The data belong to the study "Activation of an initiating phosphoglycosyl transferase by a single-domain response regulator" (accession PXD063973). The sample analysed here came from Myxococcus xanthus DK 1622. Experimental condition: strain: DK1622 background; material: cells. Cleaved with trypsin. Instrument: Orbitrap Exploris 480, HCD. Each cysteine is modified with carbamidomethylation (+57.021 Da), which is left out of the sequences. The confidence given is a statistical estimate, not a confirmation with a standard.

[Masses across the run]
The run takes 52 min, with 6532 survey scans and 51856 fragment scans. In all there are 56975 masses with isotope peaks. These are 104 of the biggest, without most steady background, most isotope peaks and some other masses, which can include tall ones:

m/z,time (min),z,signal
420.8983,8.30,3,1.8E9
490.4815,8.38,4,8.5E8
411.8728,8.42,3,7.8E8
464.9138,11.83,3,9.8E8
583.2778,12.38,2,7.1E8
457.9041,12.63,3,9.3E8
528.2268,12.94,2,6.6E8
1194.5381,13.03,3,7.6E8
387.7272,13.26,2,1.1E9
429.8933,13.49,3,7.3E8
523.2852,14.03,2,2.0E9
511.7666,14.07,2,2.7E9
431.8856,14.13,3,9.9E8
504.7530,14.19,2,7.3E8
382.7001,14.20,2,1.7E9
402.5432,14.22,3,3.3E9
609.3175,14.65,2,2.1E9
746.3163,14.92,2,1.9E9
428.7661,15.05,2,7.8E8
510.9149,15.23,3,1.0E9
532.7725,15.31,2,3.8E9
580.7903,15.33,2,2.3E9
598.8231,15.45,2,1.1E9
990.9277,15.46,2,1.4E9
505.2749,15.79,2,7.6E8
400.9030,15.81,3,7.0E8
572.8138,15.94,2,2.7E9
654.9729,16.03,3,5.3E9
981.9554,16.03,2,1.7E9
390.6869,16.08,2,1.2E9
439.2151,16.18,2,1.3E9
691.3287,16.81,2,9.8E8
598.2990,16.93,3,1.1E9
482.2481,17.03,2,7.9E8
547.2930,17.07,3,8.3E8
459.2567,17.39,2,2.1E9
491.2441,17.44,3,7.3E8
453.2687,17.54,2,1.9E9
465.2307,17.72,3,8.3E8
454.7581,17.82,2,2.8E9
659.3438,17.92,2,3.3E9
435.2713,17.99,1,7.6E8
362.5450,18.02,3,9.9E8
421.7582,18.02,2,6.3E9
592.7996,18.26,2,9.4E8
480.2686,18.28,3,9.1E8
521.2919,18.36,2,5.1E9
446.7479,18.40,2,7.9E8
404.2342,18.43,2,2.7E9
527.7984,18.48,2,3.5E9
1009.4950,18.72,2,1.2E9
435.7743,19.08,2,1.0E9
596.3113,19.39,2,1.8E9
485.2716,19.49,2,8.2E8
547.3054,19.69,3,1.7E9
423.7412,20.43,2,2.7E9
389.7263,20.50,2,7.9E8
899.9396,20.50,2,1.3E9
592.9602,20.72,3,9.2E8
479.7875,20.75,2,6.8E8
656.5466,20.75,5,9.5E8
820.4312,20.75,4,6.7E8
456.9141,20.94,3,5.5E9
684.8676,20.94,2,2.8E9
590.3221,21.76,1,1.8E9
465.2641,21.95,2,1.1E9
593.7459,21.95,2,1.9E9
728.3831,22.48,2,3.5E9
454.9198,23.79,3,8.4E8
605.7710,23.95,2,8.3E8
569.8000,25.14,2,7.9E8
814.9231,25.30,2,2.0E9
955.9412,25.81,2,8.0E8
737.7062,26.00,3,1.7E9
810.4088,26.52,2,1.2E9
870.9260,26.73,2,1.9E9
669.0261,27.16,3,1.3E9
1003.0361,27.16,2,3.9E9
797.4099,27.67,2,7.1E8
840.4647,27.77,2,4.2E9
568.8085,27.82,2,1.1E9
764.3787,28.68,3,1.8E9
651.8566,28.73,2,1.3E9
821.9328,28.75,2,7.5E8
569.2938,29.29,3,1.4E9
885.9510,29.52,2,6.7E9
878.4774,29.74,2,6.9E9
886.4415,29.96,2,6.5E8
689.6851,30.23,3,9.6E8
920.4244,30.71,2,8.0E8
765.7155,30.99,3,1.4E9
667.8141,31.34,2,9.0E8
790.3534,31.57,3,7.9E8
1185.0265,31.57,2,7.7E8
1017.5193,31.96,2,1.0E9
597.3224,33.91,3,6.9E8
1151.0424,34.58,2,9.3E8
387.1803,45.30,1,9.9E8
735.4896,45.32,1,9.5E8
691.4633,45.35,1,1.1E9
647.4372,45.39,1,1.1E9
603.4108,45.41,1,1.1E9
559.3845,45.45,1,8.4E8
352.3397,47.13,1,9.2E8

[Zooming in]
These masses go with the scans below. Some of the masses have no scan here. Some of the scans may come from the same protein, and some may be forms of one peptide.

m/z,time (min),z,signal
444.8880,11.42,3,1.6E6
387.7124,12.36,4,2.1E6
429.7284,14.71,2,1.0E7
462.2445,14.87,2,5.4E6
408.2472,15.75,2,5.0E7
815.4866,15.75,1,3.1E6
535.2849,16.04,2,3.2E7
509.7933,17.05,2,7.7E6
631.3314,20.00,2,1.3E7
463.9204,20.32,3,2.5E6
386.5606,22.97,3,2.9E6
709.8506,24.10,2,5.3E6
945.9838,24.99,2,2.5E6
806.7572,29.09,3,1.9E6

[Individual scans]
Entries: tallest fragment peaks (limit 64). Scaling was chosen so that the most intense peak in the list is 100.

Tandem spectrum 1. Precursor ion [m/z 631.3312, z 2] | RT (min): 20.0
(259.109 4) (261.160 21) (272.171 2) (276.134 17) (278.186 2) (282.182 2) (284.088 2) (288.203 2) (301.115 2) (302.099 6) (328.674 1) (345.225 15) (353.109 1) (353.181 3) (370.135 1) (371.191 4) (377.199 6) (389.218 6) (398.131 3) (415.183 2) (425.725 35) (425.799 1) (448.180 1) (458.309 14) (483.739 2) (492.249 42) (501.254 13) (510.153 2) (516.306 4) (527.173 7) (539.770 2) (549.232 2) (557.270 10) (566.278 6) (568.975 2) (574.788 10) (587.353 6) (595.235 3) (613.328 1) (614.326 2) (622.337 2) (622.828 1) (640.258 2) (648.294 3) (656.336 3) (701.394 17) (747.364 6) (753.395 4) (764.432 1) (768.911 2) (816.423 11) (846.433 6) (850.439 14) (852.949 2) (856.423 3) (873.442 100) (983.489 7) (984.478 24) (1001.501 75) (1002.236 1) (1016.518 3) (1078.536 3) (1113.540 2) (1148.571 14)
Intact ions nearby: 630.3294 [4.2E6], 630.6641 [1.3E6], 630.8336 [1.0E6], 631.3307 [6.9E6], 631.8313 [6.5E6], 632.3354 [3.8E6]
Marked peaks: 345.225 is y3+, 458.309 is y4+, 587.353 is y5+, 701.394 is y6+, 816.423 is y7+, 873.442 is y8+, 1001.501 is y9+, 501.254 is y9++, 1148.571 is y10+, 574.788 is y10++, 261.160 is b2+, 389.218 is b3+, 856.423 is y8-NH3+, 983.489 is y9-H2O+, 984.478 is y9-NH3+, 492.249 is y9-H2O++, 566.278 is y10-NH3++, 276.134 is internal FQ, 301.115 is internal QGD, 448.180 is internal FQGD
Proposed peptide: IFQGDNELVAR
Est. probability: 99%
Source protein: Hsp70 family protein (HNV28_31390, A0A4Y6CB48)

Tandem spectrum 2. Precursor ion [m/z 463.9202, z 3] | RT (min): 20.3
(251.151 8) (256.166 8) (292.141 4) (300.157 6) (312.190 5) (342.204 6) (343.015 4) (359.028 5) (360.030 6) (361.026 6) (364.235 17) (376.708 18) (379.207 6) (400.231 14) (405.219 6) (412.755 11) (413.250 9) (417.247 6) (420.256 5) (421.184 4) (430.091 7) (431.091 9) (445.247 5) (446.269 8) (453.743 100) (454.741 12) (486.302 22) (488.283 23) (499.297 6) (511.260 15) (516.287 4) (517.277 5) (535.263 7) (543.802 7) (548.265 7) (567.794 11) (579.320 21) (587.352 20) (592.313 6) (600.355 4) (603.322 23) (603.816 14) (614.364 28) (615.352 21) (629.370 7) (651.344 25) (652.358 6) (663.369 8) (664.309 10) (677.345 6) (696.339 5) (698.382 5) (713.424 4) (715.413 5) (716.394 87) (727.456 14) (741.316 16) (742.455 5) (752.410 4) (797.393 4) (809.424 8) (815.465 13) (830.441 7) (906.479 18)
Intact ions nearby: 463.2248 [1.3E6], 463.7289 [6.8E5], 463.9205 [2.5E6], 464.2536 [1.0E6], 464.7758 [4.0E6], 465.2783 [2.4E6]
Marked peaks: 486.302 is y4+, 615.352 is y5+, 752.410 is y6+, 376.708 is y6++, 809.424 is y7+, 405.219 is y7++, 906.479 is y8+, 453.743 is y8++, 511.260 is y9++, 567.794 is y10++, 603.322 is y11++, 256.166 is b3+, 651.344 is y12-NH3++, 379.207 is b8-H2O++, 292.141 is internal PGH, 300.157 is internal AID, 312.190 is internal PTL, 421.184 is internal PGHE
Proposed peptide: ALAIDPGHEPTLR
Est. probability: 99%
Source protein: Adventurous gliding motility protein AgmK (agmK, Q1D2V1)

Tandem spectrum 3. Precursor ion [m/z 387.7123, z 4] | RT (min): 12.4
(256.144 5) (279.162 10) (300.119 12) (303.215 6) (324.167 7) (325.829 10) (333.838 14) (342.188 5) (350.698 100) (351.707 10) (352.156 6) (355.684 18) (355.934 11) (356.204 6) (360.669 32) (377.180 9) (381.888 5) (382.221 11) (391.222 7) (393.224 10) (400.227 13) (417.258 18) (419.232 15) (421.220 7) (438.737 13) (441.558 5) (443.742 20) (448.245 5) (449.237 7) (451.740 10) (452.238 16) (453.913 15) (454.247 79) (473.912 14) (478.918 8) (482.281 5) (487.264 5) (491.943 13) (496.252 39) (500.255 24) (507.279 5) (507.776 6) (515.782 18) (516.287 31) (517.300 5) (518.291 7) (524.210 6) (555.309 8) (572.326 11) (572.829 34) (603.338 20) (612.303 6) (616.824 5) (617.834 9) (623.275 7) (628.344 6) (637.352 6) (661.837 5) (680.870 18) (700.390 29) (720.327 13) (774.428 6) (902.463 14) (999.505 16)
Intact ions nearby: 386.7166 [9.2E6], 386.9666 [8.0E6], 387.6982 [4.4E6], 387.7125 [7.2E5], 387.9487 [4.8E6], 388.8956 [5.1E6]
Marked peaks: 279.162 is y4++, 393.224 is y6++, 518.291 is y8++, 617.834 is y10++, 478.918 is y12+++, 487.264 is b9-H2O++
Proposed peptide: IAEAQHLVEPERR
Est. probability: 90%
Source protein: Adventurous gliding motility protein AgmK (agmK, Q1D2V1)
Apparently also in the isolation window: GAPVSHPSDPWNKR, charge 4, m/z 387.70; its peaks: 303.215 is y2+, 417.258 is y3+, 603.338 is y4+, 700.390 is y5+, 999.505 is y8+

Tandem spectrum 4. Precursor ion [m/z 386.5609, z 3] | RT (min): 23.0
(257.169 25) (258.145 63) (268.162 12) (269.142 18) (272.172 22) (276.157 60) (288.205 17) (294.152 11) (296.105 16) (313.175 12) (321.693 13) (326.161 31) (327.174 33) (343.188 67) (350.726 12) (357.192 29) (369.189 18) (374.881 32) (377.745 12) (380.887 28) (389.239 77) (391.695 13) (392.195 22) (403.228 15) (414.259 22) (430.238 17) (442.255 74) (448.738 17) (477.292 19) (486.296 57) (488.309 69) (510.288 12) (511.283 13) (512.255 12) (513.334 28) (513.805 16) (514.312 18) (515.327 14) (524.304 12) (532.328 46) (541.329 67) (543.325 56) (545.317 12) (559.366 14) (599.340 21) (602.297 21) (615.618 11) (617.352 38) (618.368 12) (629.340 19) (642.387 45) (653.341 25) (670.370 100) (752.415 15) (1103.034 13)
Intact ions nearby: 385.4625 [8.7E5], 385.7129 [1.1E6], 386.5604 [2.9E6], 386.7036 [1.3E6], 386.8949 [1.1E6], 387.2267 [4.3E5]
Marked peaks: 276.157 is y2+, 389.239 is y3+, 488.309 is y4+, 617.352 is y5+, 486.296 is y8++, 343.188 is b2+, 442.255 is b3+, 541.329 is b4+, 670.370 is b5+, 258.145 is y2-H2O+, 599.340 is y5-H2O+, 477.292 is y8-H2O++, 326.161 is b2-NH3+, 524.304 is b4-NH3+, 653.341 is b5-NH3+, 327.174 is b5-NH3++, 752.415 is b6-NH3+, 414.259 is a3+, 513.334 is a4+, 380.887 is p-NH3+++
Proposed peptide: WRVVEVLEK
Est. probability: 99%
Source protein: Small ribosomal subunit protein uS17 (rpsQ, Q1D766)

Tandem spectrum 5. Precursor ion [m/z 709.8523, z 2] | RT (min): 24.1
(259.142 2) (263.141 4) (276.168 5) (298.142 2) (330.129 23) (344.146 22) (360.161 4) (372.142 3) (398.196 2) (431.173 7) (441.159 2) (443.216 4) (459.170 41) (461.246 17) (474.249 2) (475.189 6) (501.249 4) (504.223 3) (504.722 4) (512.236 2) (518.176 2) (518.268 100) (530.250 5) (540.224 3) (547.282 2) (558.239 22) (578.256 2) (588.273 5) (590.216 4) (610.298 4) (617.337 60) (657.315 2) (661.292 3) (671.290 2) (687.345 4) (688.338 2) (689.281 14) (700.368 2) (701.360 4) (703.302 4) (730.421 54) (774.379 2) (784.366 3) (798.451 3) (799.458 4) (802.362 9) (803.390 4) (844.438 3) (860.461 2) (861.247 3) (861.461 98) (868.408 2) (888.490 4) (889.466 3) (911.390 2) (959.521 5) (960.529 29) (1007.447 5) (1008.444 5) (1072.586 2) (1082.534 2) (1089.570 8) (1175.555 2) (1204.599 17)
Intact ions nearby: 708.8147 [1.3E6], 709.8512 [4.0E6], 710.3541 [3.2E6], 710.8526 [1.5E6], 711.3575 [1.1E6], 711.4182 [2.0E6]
Marked peaks: 276.168 is y2+, 461.246 is y4+, 518.268 is y5+, 617.337 is y6+, 730.421 is y7+, 861.461 is y8+, 960.529 is y9+, 1089.570 is y10+, 1204.599 is y11+, 330.129 is b3+, 459.170 is b4+, 558.239 is b5+, 689.281 is b6+, 802.362 is b7+, 259.142 is y2-NH3+, 844.438 is y8-NH3+, 441.159 is b4-H2O+, 344.146 is internal VDE, 360.161 is internal EVM, 443.216 is internal VDEV, 475.189 is internal DEVM
Proposed peptide: DVDEVMLVGGQTR
Est. probability: 99%
Source protein: Hsp70 family protein (HNV28_31390, A0A4Y6CB48)

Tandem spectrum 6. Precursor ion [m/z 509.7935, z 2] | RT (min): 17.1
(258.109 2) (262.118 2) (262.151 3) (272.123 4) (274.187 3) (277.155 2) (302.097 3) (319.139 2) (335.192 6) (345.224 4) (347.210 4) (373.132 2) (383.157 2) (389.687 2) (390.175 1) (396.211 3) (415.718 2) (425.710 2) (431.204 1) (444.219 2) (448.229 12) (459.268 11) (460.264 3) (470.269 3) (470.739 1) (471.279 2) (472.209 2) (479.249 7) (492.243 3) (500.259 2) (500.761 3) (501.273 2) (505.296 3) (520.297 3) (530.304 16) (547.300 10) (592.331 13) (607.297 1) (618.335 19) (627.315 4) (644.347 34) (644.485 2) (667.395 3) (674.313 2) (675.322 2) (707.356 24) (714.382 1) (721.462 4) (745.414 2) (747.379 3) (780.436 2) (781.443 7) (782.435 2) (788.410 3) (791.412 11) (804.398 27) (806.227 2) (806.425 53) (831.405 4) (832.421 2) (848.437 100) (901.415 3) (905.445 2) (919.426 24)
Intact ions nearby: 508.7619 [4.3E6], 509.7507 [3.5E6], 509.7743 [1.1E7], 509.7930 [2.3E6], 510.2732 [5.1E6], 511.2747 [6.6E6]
Marked peaks: 335.192 is y3+, 505.296 is y5+, 592.331 is y6+, 707.356 is y7+, 806.425 is y8+, 788.410 is y8-H2O+
Proposed peptide: VLVDSGLSTK
Est. probability: 99%
Source protein: Hsp70 family protein (HNV28_31390, A0A4Y6CB48)
Apparently also in the isolation window: VDGEAVWSR, charge 2, m/z 509.75; its peaks: 262.151 is y2+, 272.123 is b3+, 448.229 is y3+, 547.300 is y4+, 618.335 is y5+, 747.379 is y6+, 804.398 is y7+, 919.426 is y8+

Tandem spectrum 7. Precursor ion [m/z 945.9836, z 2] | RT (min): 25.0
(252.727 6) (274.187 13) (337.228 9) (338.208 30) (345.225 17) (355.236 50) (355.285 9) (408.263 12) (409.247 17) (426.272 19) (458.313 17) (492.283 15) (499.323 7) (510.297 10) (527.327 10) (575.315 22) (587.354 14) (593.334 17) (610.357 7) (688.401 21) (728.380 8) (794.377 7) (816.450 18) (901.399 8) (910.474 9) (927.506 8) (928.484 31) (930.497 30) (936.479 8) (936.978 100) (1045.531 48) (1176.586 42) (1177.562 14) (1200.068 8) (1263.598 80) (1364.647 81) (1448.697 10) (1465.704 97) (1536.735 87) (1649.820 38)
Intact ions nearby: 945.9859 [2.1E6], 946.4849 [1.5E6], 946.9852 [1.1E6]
Marked peaks: 274.187 is y2+, 345.225 is y3+, 458.313 is y4+, 587.354 is y5+, 688.401 is y6+, 816.450 is y7+, 930.497 is y8+, 1045.531 is y9+, 1176.586 is y10+, 1263.598 is y11+, 1364.647 is y12+, 1465.704 is y13+, 1536.735 is y14+, 1649.820 is y15+, 355.236 is b3+, 426.272 is b4+, 527.327 is b5+, 1448.697 is y13-NH3+, 337.228 is b3-H2O+, 338.208 is b3-NH3+, 408.263 is b4-H2O+, 409.247 is b4-NH3+, 510.297 is b5-NH3+, 610.357 is b6-H2O+, 499.323 is a5+, 936.978 is p-H2O++
Proposed peptide: QLLATTSMDNQTELAVR
Est. probability: 99%
Source protein: Hsp70 family protein (HNV28_31390, A0A4Y6CB48)

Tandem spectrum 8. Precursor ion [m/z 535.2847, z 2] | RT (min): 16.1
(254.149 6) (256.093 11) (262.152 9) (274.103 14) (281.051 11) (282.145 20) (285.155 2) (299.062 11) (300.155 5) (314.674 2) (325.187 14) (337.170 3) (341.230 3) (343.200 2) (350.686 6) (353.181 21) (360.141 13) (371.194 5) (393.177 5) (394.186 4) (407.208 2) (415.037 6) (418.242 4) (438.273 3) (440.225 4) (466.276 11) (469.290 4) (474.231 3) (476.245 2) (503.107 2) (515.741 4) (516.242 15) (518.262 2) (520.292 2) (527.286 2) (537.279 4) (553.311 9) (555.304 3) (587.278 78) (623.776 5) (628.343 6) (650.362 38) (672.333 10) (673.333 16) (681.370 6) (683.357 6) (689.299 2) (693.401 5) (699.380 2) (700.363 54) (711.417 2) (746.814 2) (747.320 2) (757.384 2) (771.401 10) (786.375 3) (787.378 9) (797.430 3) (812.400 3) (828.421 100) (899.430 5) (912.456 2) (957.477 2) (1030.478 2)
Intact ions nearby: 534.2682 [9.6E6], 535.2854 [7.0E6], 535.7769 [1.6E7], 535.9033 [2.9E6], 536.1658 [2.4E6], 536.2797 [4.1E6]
Marked peaks: 587.278 is y5+, 757.384 is y7+, 828.421 is y8+, 440.225 is y4-H2O+, 282.145 is internal VAE-H2O, 300.155 is internal VAE, 371.194 is internal AVAE
Proposed peptide: QLAVAEDPAR
Est. probability: 80%
Source protein: Adventurous gliding motility protein AgmK (agmK, Q1D2V1), if the peptide is right
Apparently also in the isolation window: ASDFPSPPPR, charge 2, m/z 535.77; its peaks: 274.103 is b3+, 466.276 is y4+, 553.311 is y5+, 650.362 is y6+, 797.430 is y7+, 912.456 is y8+

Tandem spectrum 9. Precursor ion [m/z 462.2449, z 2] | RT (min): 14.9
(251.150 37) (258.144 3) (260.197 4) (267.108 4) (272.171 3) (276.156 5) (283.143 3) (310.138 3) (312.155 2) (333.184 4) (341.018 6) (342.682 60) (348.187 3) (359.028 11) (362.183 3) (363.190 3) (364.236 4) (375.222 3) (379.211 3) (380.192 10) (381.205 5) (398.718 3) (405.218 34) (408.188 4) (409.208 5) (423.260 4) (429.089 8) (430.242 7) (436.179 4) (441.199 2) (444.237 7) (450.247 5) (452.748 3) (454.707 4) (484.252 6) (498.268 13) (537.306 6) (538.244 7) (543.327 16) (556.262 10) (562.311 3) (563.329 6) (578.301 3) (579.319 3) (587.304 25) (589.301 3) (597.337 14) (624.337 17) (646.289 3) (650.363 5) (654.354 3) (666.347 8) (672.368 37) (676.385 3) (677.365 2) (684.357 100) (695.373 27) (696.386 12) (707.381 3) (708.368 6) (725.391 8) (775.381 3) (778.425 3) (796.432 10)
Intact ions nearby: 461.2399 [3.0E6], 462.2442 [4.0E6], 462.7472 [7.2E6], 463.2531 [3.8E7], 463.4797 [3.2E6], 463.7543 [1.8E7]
Marked peaks: 260.197 is y2+, 423.260 is y3+, 537.306 is y4+, 624.337 is y5+, 695.373 is y6+, 348.187 is y6++, 677.365 is y6-H2O+, 646.289 is b6-H2O+
Proposed peptide: EVASNYLK
Est. probability: 90%
Source protein: Hsp70 family protein (HNV28_31390, A0A4Y6CB48)

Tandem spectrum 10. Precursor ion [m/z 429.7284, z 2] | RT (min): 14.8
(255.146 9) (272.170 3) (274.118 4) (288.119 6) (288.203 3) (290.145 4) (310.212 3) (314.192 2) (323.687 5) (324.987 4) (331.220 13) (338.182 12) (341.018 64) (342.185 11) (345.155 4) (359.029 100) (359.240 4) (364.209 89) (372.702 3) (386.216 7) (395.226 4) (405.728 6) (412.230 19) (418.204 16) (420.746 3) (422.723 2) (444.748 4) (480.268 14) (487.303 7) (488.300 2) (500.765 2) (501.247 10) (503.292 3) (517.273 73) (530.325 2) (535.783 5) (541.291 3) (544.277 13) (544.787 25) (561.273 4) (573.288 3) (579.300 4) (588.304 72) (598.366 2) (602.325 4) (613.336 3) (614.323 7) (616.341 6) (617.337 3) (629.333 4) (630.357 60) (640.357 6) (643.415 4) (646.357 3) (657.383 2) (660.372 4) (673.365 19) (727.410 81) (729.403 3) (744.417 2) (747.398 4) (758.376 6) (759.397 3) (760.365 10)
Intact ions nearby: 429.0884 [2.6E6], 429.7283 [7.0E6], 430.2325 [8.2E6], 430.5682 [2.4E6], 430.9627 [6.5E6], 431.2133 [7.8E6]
Marked peaks: 290.145 is y2+, 418.204 is y3+, 517.273 is y4+, 630.357 is y5+, 727.410 is y6+, 364.209 is y6++, 342.185 is b3+, 613.336 is y5-NH3+, 314.192 is a3+, 310.212 is internal PIV
Proposed peptide: MPIVQDR
Est. probability: 95%
Source protein: Hsp70 family protein (HNV28_31390, A0A4Y6CB48)

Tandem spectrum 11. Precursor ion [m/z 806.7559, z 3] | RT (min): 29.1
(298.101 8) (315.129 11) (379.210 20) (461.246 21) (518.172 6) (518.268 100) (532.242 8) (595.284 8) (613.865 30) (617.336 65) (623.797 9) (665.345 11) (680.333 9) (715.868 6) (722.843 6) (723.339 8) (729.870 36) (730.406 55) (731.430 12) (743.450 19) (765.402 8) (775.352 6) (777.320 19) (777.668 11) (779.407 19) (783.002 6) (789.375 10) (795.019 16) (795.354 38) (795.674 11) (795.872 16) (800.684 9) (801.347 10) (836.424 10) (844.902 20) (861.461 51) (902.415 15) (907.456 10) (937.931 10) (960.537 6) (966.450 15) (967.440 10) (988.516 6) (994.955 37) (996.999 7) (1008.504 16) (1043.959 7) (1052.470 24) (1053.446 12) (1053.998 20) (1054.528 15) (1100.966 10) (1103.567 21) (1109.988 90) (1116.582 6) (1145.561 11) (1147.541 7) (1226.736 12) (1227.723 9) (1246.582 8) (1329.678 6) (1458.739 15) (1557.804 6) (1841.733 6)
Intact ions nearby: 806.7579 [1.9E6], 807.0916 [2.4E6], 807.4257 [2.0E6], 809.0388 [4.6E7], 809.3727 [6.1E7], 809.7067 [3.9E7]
Relative to scan 5, the neutral mass is about 999.56 Da heavier. Recurring here: scan 5's y4+, y5+, y6+, y8+ and y9+. Shifted by that mass: scan 5's b3+ to 1329.678 (b13+ here), b4+ to 1458.739 (b14+ here), b5+ to 1557.804 (b15+ here).
Marked peaks: 461.246 is y4+, 518.268 is y5+, 617.336 is y6+, 861.461 is y8+, 960.537 is y9+, 1103.567 is y21++, 1329.678 is b13+, 665.345 is b13++, 1458.739 is b14+, 729.870 is b14++, 1557.804 is b15+, 779.407 is b15++, 836.424 is b16-NH3++
Proposed peptide: VLVDSGLSTKDVDEVMLVGGQTR
Est. probability: 90%
Source protein: Hsp70 family protein (HNV28_31390, A0A4Y6CB48)

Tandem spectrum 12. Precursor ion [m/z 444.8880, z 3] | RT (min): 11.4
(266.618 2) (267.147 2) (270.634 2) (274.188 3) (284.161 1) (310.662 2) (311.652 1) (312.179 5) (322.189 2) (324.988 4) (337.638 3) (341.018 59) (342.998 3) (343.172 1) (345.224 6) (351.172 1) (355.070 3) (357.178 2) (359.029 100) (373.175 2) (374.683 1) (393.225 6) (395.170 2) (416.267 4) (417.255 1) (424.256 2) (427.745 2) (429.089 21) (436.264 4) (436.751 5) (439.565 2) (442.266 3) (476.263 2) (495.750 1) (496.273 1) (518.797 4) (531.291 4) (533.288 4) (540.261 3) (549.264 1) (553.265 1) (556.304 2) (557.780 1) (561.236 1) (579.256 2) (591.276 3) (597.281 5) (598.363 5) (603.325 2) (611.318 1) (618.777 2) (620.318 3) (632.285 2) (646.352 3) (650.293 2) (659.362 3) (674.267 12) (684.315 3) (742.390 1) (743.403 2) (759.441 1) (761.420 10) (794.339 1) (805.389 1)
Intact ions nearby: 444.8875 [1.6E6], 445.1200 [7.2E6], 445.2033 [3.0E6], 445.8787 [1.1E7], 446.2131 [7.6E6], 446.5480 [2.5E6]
Marked peaks: 274.188 is y2+, 345.224 is y3+, 416.267 is y4+, 531.291 is y5+, 742.390 is y7+, 557.780 is y10++, 591.276 is b5+, 549.264 is y10-NH3++
Proposed peptide: AFKEDPNDAAVR
Est. probability: 90%
Source protein: Adventurous gliding motility protein AgmK (agmK, Q1D2V1)
Apparently also in the isolation window: AEHGPSASGM[Oxidation]AFR, charge 3, m/z 445.20; its peaks: 322.189 is y2+, 393.225 is y3+, 395.170 is b4+, 540.261 is y4+, 579.256 is b6+, 597.281 is y5+, 650.293 is b7+, 684.315 is y6+

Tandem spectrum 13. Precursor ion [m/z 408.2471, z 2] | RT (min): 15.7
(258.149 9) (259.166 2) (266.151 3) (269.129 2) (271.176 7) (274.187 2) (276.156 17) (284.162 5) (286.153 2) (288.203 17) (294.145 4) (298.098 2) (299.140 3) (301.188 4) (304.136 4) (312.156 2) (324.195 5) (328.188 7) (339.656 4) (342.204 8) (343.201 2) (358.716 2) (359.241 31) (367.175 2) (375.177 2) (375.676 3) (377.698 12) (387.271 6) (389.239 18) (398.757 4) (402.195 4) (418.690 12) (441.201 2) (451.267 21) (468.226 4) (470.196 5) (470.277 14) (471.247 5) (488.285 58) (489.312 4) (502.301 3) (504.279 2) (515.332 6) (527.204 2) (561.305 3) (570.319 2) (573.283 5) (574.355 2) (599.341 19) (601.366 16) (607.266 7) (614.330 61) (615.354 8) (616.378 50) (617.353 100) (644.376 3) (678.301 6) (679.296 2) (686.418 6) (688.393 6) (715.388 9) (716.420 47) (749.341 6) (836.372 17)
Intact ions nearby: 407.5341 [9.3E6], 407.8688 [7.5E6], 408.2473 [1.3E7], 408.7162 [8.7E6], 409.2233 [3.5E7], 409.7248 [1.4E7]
Against scan 4, this peptide measures about 342.18 Da lighter. Recurring here: scan 4's y2+, y3+ and y5+. Moved by the same mass: scan 4's b5+ to 328.188 (b3+ here).
Marked peaks: 276.156 is y2+, 389.239 is y3+, 617.353 is y5+, 716.420 is y6+, 358.716 is y6++, 328.188 is b3+, 258.149 is y2-H2O+, 599.341 is y5-H2O+, 324.195 is internal EVL-H2O, 342.204 is internal EVL, 471.247 is internal EVLE
Proposed peptide: VVEVLEK
Est. probability: 90%
Source protein: Small ribosomal subunit protein uS17 (rpsQ, Q1D766)

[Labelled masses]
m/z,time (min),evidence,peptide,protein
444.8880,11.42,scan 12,AFKEDPNDAAVR,agmK
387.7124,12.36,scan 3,IAEAQHLVEPERR,agmK
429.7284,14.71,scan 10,MPIVQDR,Hsp70 family protein (A0A4Y6CB48)
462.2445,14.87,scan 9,EVASNYLK,Hsp70 family protein (A0A4Y6CB48)
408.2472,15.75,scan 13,VVEVLEK,rpsQ
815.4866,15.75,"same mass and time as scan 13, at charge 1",VVEVLEK,rpsQ
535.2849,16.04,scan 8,QLAVAEDPAR (uncertain),"agmK, if the peptide is right"
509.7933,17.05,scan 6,VLVDSGLSTK,Hsp70 family protein (A0A4Y6CB48)
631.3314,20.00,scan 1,IFQGDNELVAR,Hsp70 family protein (A0A4Y6CB48)
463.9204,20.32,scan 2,ALAIDPGHEPTLR,agmK
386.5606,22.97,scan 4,WRVVEVLEK,rpsQ
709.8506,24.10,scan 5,DVDEVMLVGGQTR,Hsp70 family protein (A0A4Y6CB48)
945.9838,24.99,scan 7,QLLATTSMDNQTELAVR,Hsp70 family protein (A0A4Y6CB48)
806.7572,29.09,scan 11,VLVDSGLSTKDVDEVMLVGGQTR,Hsp70 family protein (A0A4Y6CB48)

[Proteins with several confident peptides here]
- Scans 1, 5, 6, 7, 9, 10 and 11: 7 peptides of Hsp70 family protein (HNV28_31390, A0A4Y6CB48). These scans cover residues 128-135, 322-351 and 423-450 of its 506 residues.
- Scans 2, 3 and 12: 3 peptides of Adventurous gliding motility protein AgmK (agmK, Q1D2V1). These scans cover residues 2047-2058, 3211-3223 and 3706-3718 of its 3822 residues. Scan 8 may belong here too.
- Scans 4 and 13: 2 peptides of Small ribosomal subunit protein uS17 (rpsQ, Q1D766). These scans cover residues 96-104 of its 108 residues.